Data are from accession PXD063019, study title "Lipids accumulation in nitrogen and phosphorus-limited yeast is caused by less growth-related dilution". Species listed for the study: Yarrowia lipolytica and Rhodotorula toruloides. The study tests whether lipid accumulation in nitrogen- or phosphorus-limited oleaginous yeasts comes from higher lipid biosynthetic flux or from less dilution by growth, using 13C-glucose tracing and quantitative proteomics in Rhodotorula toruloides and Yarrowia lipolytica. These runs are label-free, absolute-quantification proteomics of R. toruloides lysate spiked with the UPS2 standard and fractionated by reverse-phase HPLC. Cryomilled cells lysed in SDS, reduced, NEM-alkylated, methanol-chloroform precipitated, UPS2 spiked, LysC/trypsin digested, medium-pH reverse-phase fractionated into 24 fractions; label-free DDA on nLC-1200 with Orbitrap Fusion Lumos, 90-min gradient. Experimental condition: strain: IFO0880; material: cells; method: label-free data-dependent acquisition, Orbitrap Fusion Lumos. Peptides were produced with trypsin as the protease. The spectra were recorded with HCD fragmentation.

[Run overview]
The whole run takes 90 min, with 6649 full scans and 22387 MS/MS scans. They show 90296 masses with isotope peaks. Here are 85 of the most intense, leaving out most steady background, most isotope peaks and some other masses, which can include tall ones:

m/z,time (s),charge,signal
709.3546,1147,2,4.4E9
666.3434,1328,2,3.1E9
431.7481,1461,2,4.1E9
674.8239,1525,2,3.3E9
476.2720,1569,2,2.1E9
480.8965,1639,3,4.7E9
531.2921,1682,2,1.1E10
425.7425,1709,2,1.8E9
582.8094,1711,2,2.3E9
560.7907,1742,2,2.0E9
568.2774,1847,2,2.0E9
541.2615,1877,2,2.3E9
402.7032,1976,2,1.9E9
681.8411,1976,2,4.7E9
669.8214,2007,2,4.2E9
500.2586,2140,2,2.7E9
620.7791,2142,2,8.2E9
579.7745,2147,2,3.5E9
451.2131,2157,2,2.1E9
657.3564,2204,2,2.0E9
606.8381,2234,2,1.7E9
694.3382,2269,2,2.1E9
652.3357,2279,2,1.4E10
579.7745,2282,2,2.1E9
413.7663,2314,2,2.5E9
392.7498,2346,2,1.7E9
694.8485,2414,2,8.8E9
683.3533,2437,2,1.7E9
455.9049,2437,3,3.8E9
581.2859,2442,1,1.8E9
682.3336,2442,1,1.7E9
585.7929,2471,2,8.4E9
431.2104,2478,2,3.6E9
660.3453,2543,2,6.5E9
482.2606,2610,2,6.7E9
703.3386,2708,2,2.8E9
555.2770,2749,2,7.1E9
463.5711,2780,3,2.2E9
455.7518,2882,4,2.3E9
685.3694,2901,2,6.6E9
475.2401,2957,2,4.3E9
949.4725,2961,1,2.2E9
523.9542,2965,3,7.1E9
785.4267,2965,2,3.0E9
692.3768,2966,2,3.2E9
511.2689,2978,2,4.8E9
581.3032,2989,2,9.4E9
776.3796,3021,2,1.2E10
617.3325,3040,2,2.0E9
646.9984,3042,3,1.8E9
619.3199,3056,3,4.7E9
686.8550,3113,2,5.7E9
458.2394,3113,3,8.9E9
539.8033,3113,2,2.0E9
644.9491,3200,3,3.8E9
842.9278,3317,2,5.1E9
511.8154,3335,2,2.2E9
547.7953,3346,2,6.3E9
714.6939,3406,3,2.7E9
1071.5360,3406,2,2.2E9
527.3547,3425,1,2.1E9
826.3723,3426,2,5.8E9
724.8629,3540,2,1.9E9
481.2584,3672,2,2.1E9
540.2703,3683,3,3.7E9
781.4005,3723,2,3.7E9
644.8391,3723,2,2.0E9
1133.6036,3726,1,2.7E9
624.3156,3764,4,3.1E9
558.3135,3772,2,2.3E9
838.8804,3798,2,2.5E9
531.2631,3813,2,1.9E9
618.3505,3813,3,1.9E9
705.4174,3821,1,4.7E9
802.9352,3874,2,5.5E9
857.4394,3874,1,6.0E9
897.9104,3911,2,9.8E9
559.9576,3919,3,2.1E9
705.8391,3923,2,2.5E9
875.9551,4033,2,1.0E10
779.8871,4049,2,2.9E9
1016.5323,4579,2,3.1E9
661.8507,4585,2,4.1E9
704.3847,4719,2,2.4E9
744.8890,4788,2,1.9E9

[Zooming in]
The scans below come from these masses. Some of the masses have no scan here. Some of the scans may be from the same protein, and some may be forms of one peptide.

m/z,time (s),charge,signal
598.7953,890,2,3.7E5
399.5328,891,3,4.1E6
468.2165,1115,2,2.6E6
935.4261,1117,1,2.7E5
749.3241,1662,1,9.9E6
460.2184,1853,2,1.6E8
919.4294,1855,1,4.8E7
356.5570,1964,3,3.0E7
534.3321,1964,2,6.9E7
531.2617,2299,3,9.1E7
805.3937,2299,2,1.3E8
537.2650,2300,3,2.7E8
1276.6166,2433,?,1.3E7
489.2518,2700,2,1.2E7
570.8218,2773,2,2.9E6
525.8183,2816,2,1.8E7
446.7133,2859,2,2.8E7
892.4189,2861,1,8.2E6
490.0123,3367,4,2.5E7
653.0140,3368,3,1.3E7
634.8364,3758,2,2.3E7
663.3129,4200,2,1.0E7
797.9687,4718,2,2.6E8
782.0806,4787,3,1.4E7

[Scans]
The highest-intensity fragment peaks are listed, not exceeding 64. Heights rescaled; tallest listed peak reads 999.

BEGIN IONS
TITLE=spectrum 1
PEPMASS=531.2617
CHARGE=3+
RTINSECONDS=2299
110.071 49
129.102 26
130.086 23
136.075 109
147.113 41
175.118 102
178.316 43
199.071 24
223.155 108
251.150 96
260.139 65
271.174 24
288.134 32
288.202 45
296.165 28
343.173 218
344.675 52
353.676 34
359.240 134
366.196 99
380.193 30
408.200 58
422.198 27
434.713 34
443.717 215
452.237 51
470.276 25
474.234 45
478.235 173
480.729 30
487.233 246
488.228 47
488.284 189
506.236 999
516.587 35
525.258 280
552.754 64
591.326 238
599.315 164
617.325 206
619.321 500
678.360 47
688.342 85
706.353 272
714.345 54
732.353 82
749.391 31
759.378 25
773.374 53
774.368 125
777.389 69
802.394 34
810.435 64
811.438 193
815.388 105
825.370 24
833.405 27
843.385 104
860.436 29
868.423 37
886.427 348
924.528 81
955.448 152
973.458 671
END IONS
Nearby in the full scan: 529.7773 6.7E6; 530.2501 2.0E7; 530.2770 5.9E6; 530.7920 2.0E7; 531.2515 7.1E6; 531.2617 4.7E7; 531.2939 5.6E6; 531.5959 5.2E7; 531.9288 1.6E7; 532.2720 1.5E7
Peak identities: {"immonium Y": 136.075, "y1+": 175.118, "internal-T[-18.0106]D": 199.071, "y2-NH3+": 271.174, "y2+": 288.202, "b3+": 343.173, "b6-H2O++": 344.675, "b6++": 353.676, "y3+": 359.240, "b7-H2O++": 380.193, "y7++": 408.200, "y8-H2O++": 434.713, "y8++": 443.717, "y4-H2O+": 470.276, "y9++": 487.233, "b9++": 488.228, "y4+": 488.284, "b4+": 506.236, "prec-H2O+++": 525.258, "b10++": 552.754, "a5+": 591.326, "y5-H2O+": 599.315, "y5+": 617.325, "b5+": 619.321, "a6+": 678.360, "b6-H2O+": 688.342, "b6+": 706.353, "y6-H2O+": 714.345, "y6+": 732.353, "a7+": 749.391, "b7-H2O+": 759.378, "b7+": 777.389, "y7+": 815.388, "y8-H2O+": 868.423, "y8+": 886.427, "y9-H2O+": 955.448, "y9+": 973.458}
Suggested sequence: RGEYISAT[-18.0106]DEEALR (confidence 0.80); alternatively RGEYISATD[-18.0106]EEALR (confidence 0.10)
Same sequence; the site is what is uncertain.

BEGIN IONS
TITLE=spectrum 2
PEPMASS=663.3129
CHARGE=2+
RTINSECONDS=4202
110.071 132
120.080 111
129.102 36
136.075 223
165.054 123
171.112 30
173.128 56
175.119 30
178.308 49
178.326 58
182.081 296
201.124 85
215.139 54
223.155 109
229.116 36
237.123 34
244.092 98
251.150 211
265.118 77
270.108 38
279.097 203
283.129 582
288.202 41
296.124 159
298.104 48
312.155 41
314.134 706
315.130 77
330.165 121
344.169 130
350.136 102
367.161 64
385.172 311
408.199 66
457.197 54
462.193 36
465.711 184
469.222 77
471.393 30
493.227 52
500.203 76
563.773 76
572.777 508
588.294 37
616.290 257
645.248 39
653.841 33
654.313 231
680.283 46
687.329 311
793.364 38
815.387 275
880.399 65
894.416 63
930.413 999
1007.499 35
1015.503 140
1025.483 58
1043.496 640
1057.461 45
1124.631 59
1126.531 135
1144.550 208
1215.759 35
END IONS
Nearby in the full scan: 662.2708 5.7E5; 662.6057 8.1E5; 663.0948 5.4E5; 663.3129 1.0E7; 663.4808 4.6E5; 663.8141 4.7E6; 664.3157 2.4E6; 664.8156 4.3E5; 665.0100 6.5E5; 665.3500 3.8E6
Peak identities: {"immonium H": 110.071, "immonium F": 120.080, "immonium Y": 136.075, "internal-LS-CO": 173.128, "y1+": 182.081, "internal-LS": 201.124, "internal-LT": 215.139, "a2+": 223.155, "internal-QD": 244.092, "b2+": 251.150, "y2-H2O+": 265.118, "y2+": 283.129, "internal-DLT-H2O": 312.155, "internal-AQD": 315.130, "internal-DLT": 330.165, "b6++": 344.169, "b7++": 408.199, "b8-NH3++": 457.197, "b8++": 465.711, "b4+": 469.222, "y4-H2O+": 493.227, "b10-H2O++": 563.773, "b10++": 572.777, "a5+": 588.294, "b5+": 616.290, "prec-H2O++": 654.313, "b6+": 687.329, "b7+": 815.387, "b8+": 930.413, "a9+": 1015.503, "b9-H2O+": 1025.483, "b9+": 1043.496, "y9-H2O+": 1057.461, "b10-H2O+": 1126.531, "b10+": 1144.550}
Suggested sequence: HLSMFAQDLTY (confidence 0.99)

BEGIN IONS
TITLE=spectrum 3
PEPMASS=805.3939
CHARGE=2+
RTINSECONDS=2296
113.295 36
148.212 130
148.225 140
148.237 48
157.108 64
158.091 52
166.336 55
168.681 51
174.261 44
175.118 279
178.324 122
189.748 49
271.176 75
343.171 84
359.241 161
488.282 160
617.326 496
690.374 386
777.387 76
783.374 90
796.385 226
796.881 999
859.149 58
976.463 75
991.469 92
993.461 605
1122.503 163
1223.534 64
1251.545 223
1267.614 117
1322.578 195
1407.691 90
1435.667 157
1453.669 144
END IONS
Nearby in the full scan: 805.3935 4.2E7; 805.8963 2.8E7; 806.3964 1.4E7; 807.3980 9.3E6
Peak identities: {"y1-H2O+": 157.108, "y1-NH3+": 158.091, "y1+": 175.118, "y2-NH3+": 271.176, "b3+": 343.171, "y3+": 359.241, "y4+": 488.282, "y5+": 617.326, "b7+": 777.387, "prec-H2O++": 796.385, "prec-NH3++": 796.881, "y9+": 991.469, "b9+": 993.461, "b10+": 1122.503, "b11+": 1251.545, "y11+": 1267.614, "b12+": 1322.578, "b13+": 1435.667, "y13+": 1453.669}
Suggested sequence: RGEYISATDEEALR (confidence 0.99)

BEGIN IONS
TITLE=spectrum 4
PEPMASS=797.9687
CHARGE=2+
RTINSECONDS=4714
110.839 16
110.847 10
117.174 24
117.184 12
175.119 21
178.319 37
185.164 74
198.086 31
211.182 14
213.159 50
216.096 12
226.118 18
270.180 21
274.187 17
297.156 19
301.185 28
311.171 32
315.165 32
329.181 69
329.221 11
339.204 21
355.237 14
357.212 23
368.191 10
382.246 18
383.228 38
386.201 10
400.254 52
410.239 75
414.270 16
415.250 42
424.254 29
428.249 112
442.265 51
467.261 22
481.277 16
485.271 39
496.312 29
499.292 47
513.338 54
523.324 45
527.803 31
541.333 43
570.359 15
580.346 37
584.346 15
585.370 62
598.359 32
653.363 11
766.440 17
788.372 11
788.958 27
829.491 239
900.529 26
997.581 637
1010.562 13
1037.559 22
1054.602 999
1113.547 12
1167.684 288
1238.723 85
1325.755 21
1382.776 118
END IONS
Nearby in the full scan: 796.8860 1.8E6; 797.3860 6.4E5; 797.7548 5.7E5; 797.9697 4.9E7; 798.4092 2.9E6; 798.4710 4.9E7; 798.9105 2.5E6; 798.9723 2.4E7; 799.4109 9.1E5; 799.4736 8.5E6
Peak identities: {"y1+": 175.119, "a2+": 185.164, "internal-GSA-H2O": 198.086, "b2+": 213.159, "internal-GSA": 216.096, "internal-GPA": 226.118, "b3+": 270.180, "y2+": 274.187, "internal-VGSA": 315.165, "internal-GSAI": 329.181, "b4-H2O+": 339.204, "b4+": 357.212, "a5+": 400.254, "b5-H2O+": 410.239, "b5+": 428.249, "y9++": 499.292, "a6+": 513.338, "b6-H2O+": 523.324, "y10++": 527.803, "b6+": 541.333, "a7+": 570.359, "b7-H2O+": 580.346, "y11++": 584.346, "y5+": 585.370, "b7+": 598.359, "b9+": 766.440, "prec-H2O++": 788.958, "y7+": 829.491, "y8+": 900.529, "y9+": 997.581, "b11+": 1010.562, "y10+": 1054.602, "y11+": 1167.684, "y12+": 1238.723, "y13+": 1325.755, "y14+": 1382.776}
Suggested sequence: LVGSAIGPAPFPTIVR (confidence 0.99)

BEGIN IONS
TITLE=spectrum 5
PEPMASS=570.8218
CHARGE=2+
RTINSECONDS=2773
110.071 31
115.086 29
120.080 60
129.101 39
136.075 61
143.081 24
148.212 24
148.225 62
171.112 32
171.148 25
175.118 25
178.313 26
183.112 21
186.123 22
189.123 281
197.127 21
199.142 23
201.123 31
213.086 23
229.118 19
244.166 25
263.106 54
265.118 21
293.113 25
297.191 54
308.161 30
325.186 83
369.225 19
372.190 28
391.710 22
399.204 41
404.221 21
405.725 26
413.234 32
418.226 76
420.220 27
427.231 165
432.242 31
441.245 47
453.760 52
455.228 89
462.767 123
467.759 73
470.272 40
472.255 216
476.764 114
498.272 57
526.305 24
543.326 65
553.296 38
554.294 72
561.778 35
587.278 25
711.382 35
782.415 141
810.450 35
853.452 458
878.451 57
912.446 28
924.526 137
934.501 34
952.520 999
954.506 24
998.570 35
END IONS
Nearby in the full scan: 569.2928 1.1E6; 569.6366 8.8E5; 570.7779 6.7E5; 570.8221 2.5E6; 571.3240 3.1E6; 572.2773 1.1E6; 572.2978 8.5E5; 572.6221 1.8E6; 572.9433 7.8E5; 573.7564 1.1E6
Peak identities: {"a2+": 115.086, "b2+": 143.081, "y2-H2O+": 171.112, "internal-VV-CO": 171.148, "y2+": 189.123, "internal-VV": 199.142, "internal-PD": 213.086, "b8++": 391.710, "b9-H2O++": 418.226, "b9++": 427.231, "b10-H2O++": 467.759, "b10++": 476.764, "b11++": 526.305, "y6-H2O+": 553.296, "b8+": 782.415, "b9+": 853.452, "a10+": 924.526, "b10-H2O+": 934.501, "b10+": 952.520, "y10+": 998.570}
Suggested sequence: AATGRLPDAVVA (confidence 0.65)

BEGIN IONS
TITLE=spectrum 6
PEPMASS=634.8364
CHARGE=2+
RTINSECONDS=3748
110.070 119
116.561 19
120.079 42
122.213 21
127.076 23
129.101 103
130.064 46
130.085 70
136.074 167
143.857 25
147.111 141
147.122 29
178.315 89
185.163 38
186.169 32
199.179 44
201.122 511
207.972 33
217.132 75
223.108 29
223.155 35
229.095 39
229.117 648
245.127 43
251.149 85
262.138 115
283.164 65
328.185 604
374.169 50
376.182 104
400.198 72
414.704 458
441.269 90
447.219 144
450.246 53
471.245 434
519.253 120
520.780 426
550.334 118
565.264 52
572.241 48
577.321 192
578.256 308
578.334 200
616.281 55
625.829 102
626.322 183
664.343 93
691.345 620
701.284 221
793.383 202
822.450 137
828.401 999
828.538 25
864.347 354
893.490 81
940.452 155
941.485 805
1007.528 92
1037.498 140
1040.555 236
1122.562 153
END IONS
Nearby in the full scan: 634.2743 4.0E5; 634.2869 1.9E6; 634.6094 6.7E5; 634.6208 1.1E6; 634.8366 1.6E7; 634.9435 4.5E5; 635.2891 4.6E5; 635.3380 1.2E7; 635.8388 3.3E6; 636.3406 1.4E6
Peak identities: {"immonium H": 110.070, "y1-H2O+": 129.101, "y1-NH3+": 130.085, "y1+": 147.111, "a2+": 201.122, "internal-LH-CO": 223.155, "b2+": 229.117, "internal-LH": 251.149, "y2+": 262.138, "b3+": 328.185, "y3+": 376.182, "y7++": 414.704, "b4+": 441.269, "y4+": 447.219, "y8++": 471.245, "y9++": 520.780, "a5+": 550.334, "y10++": 577.321, "y5+": 578.256, "b5+": 578.334, "prec-H2O++": 625.829, "prec-NH3++": 626.322, "y6+": 691.345, "b7+": 822.450, "y7+": 828.401, "b8+": 893.490, "y8+": 941.485, "b9+": 1007.528, "y9+": 1040.555, "b10+": 1122.562}
Suggested sequence: DLVLHLMANDK (confidence 0.99)

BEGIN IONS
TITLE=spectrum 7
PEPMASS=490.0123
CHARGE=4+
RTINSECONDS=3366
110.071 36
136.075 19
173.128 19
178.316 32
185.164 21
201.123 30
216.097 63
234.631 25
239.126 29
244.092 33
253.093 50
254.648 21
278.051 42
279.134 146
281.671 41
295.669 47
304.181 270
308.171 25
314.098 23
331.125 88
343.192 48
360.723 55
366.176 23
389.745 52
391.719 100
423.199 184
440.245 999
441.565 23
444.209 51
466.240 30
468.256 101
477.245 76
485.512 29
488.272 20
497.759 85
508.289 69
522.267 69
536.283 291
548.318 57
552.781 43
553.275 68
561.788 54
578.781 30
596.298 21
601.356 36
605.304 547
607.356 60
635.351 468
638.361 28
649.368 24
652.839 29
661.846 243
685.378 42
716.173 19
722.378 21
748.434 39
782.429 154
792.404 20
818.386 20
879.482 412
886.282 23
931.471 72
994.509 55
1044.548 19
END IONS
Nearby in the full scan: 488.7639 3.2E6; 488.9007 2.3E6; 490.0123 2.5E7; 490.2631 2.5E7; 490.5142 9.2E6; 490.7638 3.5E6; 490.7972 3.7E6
Peak identities: {"immonium H": 110.071, "immonium Y": 136.075, "internal-IS-CO": 173.128, "internal-IS": 201.123, "internal-SQ": 216.097, "internal-QD": 244.092, "internal-HD": 253.093, "y2+": 279.134, "b3+": 308.171, "internal-SQD": 331.125, "y5++": 343.192, "internal-LHD": 366.176, "y6++": 391.719, "b4+": 423.199, "y7++": 440.245, "y11+++": 441.565, "internal-ISQD": 444.209, "prec-H2O++++": 485.512, "internal-PPHR": 488.272, "y8++": 497.759, "a5+": 508.289, "b5+": 536.283, "y4+": 548.318, "y9-H2O++": 552.781, "y9-NH3++": 553.275, "y9++": 561.788, "y10-H2O++": 596.298, "internal-PPHRL": 601.356, "y10++": 605.304, "a6+": 607.356, "b6+": 635.351, "y11-H2O++": 652.839, "y11++": 661.846, "y5+": 685.378, "b7+": 748.434, "y6+": 782.429, "y7+": 879.482, "y8+": 994.509}
Suggested sequence: GLHDIVISQDPPHRLPY (confidence 0.99)

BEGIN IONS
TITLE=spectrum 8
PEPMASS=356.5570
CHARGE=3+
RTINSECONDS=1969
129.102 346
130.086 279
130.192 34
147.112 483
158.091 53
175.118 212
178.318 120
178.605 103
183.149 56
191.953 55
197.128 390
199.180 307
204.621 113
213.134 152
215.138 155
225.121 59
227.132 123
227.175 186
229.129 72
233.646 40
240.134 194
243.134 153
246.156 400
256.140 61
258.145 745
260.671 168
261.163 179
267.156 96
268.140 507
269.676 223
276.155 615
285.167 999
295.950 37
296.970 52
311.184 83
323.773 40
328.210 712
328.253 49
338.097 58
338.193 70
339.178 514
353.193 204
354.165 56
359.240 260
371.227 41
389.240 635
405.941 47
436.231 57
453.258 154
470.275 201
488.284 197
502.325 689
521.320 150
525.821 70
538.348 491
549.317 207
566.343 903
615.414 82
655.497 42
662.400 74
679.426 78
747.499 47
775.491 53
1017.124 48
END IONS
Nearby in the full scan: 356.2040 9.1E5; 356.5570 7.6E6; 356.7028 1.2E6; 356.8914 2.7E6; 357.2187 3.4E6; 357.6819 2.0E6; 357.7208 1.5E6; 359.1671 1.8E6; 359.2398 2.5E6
Peak identities: {"y1-H2O+": 129.102, "y1-NH3+": 130.086, "y1+": 147.112, "b3++": 178.605, "internal-II-CO": 199.180, "internal-IE-CO": 215.138, "b4++": 227.132, "internal-II": 227.175, "internal-IE": 243.134, "y2-H2O+": 258.145, "b2-H2O+": 267.156, "b2-NH3+": 268.140, "y2+": 276.155, "b2+": 285.167, "a3+": 328.210, "b3-H2O+": 338.193, "b3-NH3+": 339.178, "y3-H2O+": 371.227, "y3+": 389.240, "b4-NH3+": 436.231, "b4+": 453.258, "y4+": 502.325, "a5+": 538.348, "b5-NH3+": 549.317, "b5+": 566.343, "y5+": 615.414, "b6-NH3+": 662.400, "b6+": 679.426, "b7-NH3+": 775.491}
Suggested sequence: QRAPIIIEK (confidence 0.99)

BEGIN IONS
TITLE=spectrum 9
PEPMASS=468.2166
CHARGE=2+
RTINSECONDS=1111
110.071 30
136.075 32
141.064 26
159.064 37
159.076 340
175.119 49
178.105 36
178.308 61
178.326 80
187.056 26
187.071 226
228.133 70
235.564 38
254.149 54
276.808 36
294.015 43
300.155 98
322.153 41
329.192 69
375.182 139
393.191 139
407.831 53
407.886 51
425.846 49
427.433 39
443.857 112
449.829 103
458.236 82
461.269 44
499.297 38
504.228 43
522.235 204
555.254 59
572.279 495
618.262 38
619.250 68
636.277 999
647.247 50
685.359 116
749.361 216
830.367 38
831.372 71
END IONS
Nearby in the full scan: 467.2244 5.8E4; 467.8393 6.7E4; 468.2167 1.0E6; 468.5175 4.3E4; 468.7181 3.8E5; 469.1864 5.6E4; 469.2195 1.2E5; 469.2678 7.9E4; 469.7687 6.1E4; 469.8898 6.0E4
Peak identities: {"a2+": 159.076, "y1+": 175.119, "b2+": 187.071, "internal-IN": 228.133, "b3+": 300.155, "y2+": 322.153, "y3-CH4SO+": 329.192, "y6++": 375.182, "y3+": 393.191, "y4-CH4SO+": 458.236, "y4-H2O+": 504.228, "y4+": 522.235, "y5-CH4SO+": 572.279, "y5-H2O+": 618.262, "y5-NH3+": 619.250, "y5+": 636.277, "y6-CH4SO+": 685.359, "y6+": 749.361}
Suggested sequence: DAINEAM[+15.9949]R (confidence 0.99)

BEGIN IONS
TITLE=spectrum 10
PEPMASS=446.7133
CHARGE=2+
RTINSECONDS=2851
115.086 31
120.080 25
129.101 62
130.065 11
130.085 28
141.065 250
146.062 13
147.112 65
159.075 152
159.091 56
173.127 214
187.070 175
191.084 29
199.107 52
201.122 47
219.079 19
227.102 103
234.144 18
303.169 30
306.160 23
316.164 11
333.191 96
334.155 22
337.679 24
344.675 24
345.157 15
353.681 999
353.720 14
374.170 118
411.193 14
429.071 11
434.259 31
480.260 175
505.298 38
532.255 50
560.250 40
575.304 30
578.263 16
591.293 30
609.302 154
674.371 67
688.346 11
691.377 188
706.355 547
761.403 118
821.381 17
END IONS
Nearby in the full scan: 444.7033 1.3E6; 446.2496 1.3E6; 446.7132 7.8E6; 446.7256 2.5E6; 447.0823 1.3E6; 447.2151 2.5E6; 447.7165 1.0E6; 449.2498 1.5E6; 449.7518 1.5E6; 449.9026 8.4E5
Peak identities: {"immonium F": 120.080, "y1-H2O+": 129.101, "y1-NH3+": 130.085, "y1+": 147.112, "a2+": 159.075, "immonium W": 159.091, "b2+": 187.070, "internal-PE-CO": 199.107, "internal-PE": 227.102, "internal-FW-CO": 306.160, "y2-NH3+": 316.164, "y2+": 333.191, "internal-FW": 334.155, "y5-H2O++": 344.675, "y5++": 353.681, "internal-PEF": 374.170, "y6++": 411.193, "y3+": 480.260, "internal-PEFW": 560.250, "y4-H2O+": 591.293, "y4+": 609.302, "y5-H2O+": 688.346, "y5+": 706.355, "y6+": 821.381}
Suggested sequence: ADPEFWK (confidence 0.99)

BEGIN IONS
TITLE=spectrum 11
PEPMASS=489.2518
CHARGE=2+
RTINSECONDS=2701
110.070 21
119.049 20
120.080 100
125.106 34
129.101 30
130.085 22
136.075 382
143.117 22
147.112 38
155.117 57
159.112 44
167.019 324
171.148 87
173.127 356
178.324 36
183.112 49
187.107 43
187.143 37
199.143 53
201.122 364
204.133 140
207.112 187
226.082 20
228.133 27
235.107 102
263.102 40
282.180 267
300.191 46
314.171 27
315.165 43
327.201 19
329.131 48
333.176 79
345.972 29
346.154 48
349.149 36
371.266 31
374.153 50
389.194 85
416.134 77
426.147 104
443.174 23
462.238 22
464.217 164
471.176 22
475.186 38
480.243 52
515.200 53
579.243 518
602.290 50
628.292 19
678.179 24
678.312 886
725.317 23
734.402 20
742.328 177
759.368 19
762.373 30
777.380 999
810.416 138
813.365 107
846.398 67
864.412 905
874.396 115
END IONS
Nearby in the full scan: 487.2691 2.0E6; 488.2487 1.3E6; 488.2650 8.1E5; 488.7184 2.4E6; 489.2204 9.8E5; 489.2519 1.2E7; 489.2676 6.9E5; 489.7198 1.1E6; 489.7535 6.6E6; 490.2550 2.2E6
Peak identities: {"y1-H2O+": 129.101, "y1-NH3+": 130.085, "y1+": 147.112, "internal-VV-CO": 171.148, "a2+": 173.127, "b2-H2O+": 183.112, "y2-NH3+": 187.107, "internal-VV": 199.143, "b2+": 201.122, "y2+": 204.133, "b3-H2O+": 282.180, "b3+": 300.191, "internal-VVD": 314.171, "y3-H2O+": 315.165, "y3+": 333.176, "y7++": 389.194, "y4+": 464.217, "internal-VDME": 475.186, "prec-H2O++": 480.243, "y5+": 579.243, "y6+": 678.312, "y7-H2O+": 759.368, "y7+": 777.380, "y8-H2O+": 846.398, "y8+": 864.412}
Suggested sequence: LSVVDMEGK (confidence 0.99)

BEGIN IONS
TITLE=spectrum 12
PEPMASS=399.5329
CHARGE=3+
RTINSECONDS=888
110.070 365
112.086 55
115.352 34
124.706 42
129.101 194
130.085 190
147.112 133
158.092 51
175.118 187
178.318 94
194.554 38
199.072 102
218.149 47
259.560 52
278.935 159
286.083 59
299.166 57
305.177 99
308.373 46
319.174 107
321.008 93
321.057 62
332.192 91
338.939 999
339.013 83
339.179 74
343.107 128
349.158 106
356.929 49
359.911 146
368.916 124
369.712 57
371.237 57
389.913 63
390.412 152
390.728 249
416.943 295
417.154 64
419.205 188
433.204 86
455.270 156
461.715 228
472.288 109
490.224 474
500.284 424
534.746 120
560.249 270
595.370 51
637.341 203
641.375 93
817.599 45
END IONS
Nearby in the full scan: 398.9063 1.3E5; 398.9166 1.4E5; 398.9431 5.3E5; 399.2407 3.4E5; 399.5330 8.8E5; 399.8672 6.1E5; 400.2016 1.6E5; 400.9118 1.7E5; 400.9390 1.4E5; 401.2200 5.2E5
Peak identities: {"immonium H": 110.070, "immonium R-NH3": 112.086, "y1-H2O+": 129.101, "y1-NH3+": 130.085, "y1+": 147.112, "y2+": 218.149, "b5++": 319.174, "y4+": 332.192, "internal-C[+125.0477]GG": 343.107, "y6++": 349.158, "b3+": 371.237, "b6++": 433.204, "b7++": 461.715, "a4+": 472.288, "b8++": 490.224, "b4+": 500.284, "y5+": 560.249, "b5+": 637.341}
Suggested sequence: RLTEHC[+125.0477]GGAK (confidence 0.99)

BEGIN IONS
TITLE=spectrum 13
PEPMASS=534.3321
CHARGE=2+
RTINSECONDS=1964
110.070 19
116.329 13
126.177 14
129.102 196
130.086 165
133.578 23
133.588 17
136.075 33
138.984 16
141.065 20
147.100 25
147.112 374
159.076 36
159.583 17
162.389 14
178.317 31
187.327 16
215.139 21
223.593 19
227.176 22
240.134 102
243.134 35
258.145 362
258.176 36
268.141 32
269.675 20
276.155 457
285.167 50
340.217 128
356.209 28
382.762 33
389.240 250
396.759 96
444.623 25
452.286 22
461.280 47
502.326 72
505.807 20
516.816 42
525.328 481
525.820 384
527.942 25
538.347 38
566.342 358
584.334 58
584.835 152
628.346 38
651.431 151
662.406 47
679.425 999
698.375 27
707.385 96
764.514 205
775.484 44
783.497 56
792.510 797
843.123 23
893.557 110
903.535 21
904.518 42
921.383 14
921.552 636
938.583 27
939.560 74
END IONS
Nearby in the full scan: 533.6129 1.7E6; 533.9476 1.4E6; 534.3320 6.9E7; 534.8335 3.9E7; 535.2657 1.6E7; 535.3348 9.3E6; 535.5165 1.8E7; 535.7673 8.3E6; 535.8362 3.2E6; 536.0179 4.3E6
Same neutral mass as scan 8, at another charge and at about the same time. The peaks in common include scan 8's b2+, b5+, b6+, y1+, y2+, y3+ and y4+.
Peak identities: {"y1-H2O+": 129.102, "y1-NH3+": 130.086, "y1+": 147.112, "internal-IE-CO": 215.139, "internal-II": 227.176, "internal-IE": 243.134, "y2-H2O+": 258.145, "b2-NH3+": 268.141, "y2+": 276.155, "b2+": 285.167, "b6++": 340.217, "y3+": 389.240, "b7++": 396.759, "b8++": 461.280, "y4+": 502.326, "prec-H2O++": 525.328, "prec-NH3++": 525.820, "a5+": 538.347, "b5+": 566.342, "a6+": 651.431, "b6-NH3+": 662.406, "b6+": 679.425, "a7+": 764.514, "b7-NH3+": 775.484, "y7+": 783.497, "b7+": 792.510, "a8+": 893.557, "b8-H2O+": 903.535, "b8-NH3+": 904.518, "b8+": 921.552}
Suggested sequence: QRAPIIIEK (confidence 0.99)

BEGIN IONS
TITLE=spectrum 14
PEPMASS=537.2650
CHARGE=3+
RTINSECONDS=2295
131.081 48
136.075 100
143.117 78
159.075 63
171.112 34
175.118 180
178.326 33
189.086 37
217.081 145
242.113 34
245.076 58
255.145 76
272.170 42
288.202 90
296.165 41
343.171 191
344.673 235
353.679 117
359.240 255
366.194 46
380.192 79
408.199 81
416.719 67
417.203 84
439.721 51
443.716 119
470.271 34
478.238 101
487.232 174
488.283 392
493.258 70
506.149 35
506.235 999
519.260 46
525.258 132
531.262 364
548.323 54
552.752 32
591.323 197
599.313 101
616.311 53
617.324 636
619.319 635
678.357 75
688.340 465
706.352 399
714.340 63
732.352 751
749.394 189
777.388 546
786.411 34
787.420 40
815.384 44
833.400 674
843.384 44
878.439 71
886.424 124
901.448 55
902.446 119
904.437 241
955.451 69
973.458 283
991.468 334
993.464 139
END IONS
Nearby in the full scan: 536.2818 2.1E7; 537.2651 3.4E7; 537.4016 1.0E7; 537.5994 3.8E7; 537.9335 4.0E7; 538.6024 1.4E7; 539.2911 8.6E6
The same neutral mass as scan 3, at another charge and at about the same time. The peaks in common include that scan's b3+, b7+, b9+, y1+, y3+, y4+, y5+ and y9+.
Peak identities: {"internal-SA-CO": 131.081, "immonium Y": 136.075, "internal-SA": 159.075, "y1+": 175.118, "internal-TD-CO": 189.086, "internal-TD": 217.081, "internal-DE": 245.076, "y2+": 288.202, "b3+": 343.171, "b6-H2O++": 344.673, "b6++": 353.679, "y3+": 359.240, "b7-H2O++": 380.192, "y7-H2O++": 408.199, "y7++": 417.203, "b8++": 439.721, "y8-H2O++": 443.716, "y4-H2O+": 470.271, "a4+": 478.238, "y9-H2O++": 487.232, "y4+": 488.283, "b4+": 506.235, "prec-H2O+++": 531.262, "b10-H2O++": 552.752, "a5+": 591.323, "y5-H2O+": 599.313, "y5+": 617.324, "b5+": 619.319, "a6+": 678.357, "b6-H2O+": 688.340, "b6+": 706.352, "y6-H2O+": 714.340, "y6+": 732.352, "a7+": 749.394, "b7+": 777.388, "y7-H2O+": 815.384, "y7+": 833.400, "b8+": 878.439, "y8-H2O+": 886.424, "y8+": 904.437, "y9-H2O+": 973.458, "y9+": 991.468, "b9+": 993.464}
Suggested sequence: RGEYISATDEEALR (confidence 0.99)

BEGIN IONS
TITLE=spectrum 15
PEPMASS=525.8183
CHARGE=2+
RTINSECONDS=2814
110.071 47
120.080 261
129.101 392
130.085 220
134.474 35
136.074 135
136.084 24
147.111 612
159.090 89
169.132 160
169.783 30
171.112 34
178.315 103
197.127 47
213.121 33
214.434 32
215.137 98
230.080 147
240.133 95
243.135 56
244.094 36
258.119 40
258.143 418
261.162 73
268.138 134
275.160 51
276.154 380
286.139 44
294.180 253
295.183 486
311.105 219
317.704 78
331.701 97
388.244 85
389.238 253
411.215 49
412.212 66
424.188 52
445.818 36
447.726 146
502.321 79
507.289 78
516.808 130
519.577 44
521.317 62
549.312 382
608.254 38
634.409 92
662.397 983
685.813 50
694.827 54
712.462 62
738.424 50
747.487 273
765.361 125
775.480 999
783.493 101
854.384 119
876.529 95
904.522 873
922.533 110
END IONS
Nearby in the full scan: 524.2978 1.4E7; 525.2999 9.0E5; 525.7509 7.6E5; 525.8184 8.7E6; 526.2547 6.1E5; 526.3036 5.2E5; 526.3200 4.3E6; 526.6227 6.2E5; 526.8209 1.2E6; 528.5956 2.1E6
Relative to scan 8, the neutral mass is about 17.03 Da lighter. The peaks in common include scan 8's y1+, y2+, y3+ and y4+. Shifted by that mass: that scan's b2+ to 268.138, b5+ to 549.312, b6+ to 662.397.
Peak identities: {"y1-H2O+": 129.101, "y1-NH3+": 130.085, "y1+": 147.111, "internal-IE-CO": 215.137, "internal-IE": 243.135, "y2-H2O+": 258.143, "b2+": 268.138, "b5++": 275.160, "y2+": 276.154, "b6++": 331.701, "b7++": 388.244, "y3+": 389.238, "y4+": 502.321, "prec-H2O++": 516.808, "a5+": 521.317, "b5+": 549.312, "b6+": 662.397, "y6+": 712.462, "a7+": 747.487, "b7+": 775.480, "y7+": 783.493, "a8+": 876.529, "b8+": 904.522}
Suggested sequence: [-17.0265]-QRAPIIIEK (confidence 0.99)

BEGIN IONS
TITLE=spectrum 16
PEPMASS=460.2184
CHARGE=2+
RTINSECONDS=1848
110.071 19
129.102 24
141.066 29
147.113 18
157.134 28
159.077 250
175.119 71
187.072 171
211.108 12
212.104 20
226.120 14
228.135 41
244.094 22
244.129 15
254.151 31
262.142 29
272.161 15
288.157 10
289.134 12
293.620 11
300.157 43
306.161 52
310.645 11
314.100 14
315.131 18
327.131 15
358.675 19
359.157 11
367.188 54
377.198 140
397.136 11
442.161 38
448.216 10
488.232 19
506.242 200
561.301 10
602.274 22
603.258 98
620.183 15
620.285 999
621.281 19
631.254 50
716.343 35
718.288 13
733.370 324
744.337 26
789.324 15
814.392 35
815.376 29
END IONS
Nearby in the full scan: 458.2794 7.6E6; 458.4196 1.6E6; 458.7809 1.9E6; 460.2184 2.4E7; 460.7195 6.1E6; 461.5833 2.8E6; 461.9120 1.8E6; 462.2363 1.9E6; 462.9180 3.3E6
Relative to scan 9, this peptide measures about 16.00 Da lighter. Shared peaks include scan 9's b2+, b3+ and y1+. Moved by the same mass: that scan's y2+ to 306.161, y3+ to 377.198, y4+ to 506.242, y5+ to 620.285, y6+ to 733.370.
Peak identities: {"a2+": 159.077, "y1+": 175.119, "b2+": 187.072, "internal-IN": 228.135, "internal-NE": 244.094, "a3+": 272.161, "y2-NH3+": 289.134, "b3+": 300.157, "y2+": 306.161, "y5++": 310.645, "internal-NEA": 315.131, "y6-NH3++": 358.675, "y6++": 367.188, "y3+": 377.198, "y4-H2O+": 488.232, "y4+": 506.242, "y5-H2O+": 602.274, "y5-NH3+": 603.258, "y5+": 620.285, "y6-NH3+": 716.343, "y6+": 733.370}
Suggested sequence: DAINEAMR (confidence 0.99)

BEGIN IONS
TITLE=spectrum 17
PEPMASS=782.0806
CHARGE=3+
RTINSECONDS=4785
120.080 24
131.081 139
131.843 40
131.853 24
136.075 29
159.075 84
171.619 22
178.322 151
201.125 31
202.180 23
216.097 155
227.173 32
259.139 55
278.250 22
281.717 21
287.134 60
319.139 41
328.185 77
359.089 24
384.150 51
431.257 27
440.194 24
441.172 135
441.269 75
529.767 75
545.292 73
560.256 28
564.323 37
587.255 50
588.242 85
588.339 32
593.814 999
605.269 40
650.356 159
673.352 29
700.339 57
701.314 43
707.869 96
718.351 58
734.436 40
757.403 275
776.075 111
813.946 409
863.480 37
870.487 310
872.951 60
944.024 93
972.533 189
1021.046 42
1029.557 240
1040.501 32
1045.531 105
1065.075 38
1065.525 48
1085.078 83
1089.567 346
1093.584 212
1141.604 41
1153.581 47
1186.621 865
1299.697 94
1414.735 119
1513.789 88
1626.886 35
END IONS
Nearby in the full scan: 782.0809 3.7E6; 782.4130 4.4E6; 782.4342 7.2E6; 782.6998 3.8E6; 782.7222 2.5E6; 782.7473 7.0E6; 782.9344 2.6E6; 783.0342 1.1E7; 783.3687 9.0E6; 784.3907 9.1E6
Peak identities: {"immonium F": 120.080, "a2+": 131.081, "b2+": 159.075, "b3+": 216.097, "internal-II": 227.173, "a4+": 259.139, "b4+": 287.134, "internal-NGF": 319.139, "internal-IVD": 328.185, "b5-NH3+": 384.150, "b6-H2O+": 440.194, "b6-NH3+": 441.172, "internal-IIVD": 441.269, "y9++": 545.292, "y4+": 564.323, "b7-H2O+": 587.255, "b7-NH3+": 588.242, "y10++": 593.814, "b7+": 605.269, "y11++": 650.356, "b8-H2O+": 700.339, "y12++": 707.869, "b8+": 718.351, "y6+": 734.436, "y13++": 757.403, "prec-H2O+++": 776.075, "y14++": 813.946, "y7+": 863.480, "y15++": 870.487, "y16++": 944.024, "y17++": 972.533, "y18-NH3++": 1021.046, "y18++": 1029.557, "b11+": 1045.531, "y19++": 1065.075, "y20-NH3++": 1085.078, "y9+": 1089.567, "y20++": 1093.584, "y10+": 1186.621, "y11+": 1299.697, "y12+": 1414.735, "y13+": 1513.789, "y14+": 1626.886}
Suggested sequence: SAGANGFIIVDLPPEEAVNFRK (confidence 0.99)

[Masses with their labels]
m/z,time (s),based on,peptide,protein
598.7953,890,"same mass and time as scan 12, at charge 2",RLTEHC[+125.0477]GGAK,Tryptophan synthase (A0A0K3C7V9)
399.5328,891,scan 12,RLTEHC[+125.0477]GGAK,Tryptophan synthase (A0A0K3C7V9)
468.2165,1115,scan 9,DAINEAM[+15.9949]R,Tryptophan synthase (A0A0K3C7V9)
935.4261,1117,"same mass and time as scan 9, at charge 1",DAINEAM[+15.9949]R,Tryptophan synthase (A0A0K3C7V9)
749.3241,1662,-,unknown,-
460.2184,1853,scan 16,DAINEAMR,Tryptophan synthase (A0A0K3C7V9)
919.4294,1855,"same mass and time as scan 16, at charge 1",DAINEAMR,Tryptophan synthase (A0A0K3C7V9)
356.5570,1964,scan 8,QRAPIIIEK,Acetyl-CoA hydrolase (A0A2T0A9S8)
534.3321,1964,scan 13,QRAPIIIEK,Acetyl-CoA hydrolase (A0A2T0A9S8)
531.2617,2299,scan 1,RGEYISAT[-18.0106]DEEALR (site uncertain),Tryptophan synthase (A0A0K3C7V9)
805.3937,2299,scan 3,RGEYISATDEEALR,Tryptophan synthase (A0A0K3C7V9)
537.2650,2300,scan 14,RGEYISATDEEALR,Tryptophan synthase (A0A0K3C7V9)
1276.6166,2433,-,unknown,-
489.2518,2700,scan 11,LSVVDMEGK,Ribonuclease H (A0A0K3C651)
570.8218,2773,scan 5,AATGRLPDAVVA (uncertain),"Tryptophan synthase (A0A0K3C7V9), if the peptide is right"
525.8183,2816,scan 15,[-17.0265]-QRAPIIIEK,Acetyl-CoA hydrolase (A0A2T0A9S8)
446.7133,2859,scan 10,ADPEFWK,Tryptophan synthase (A0A0K3C7V9)
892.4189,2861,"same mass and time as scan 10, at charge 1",ADPEFWK,Tryptophan synthase (A0A0K3C7V9)
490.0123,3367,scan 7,GLHDIVISQDPPHRLPY,Acetyl-CoA hydrolase (A0A2T0A9S8)
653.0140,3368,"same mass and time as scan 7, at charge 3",GLHDIVISQDPPHRLPY,Acetyl-CoA hydrolase (A0A2T0A9S8)
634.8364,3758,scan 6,DLVLHLMANDK,Ribonuclease H (A0A0K3C651)
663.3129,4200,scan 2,HLSMFAQDLTY,Acetyl-CoA hydrolase (A0A2T0A9S8)
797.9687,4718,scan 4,LVGSAIGPAPFPTIVR,Tryptophan synthase (A0A0K3C7V9)
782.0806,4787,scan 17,SAGANGFIIVDLPPEEAVNFRK,Tryptophan synthase (A0A0K3C7V9)

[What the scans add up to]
- Scans 1, 3, 4, 9, 10, 12, 14, 16 and 17: 6 peptides of Tryptophan synthase (FGENESH: predicted gene_1.799, A0A0K3C7V9). These scans cover residues 121-142, 330-336, 356-365, 461-468, 480-495 and 614-627 of its 704 residues. Scan 5 may belong here too.
- Scans 2, 7, 8, 13 and 15: 3 peptides of Acetyl-CoA hydrolase (AAT19DRAFT_13797, A0A2T0A9S8). These scans cover residues 127-137, 201-217 and 473-481 of its 536 residues.
- Scans 6 and 11: 2 peptides of Ribonuclease H (FGENESH: predicted gene_1.174, A0A0K3C651). These scans cover residues 104-114 and 323-331 of its 669 residues.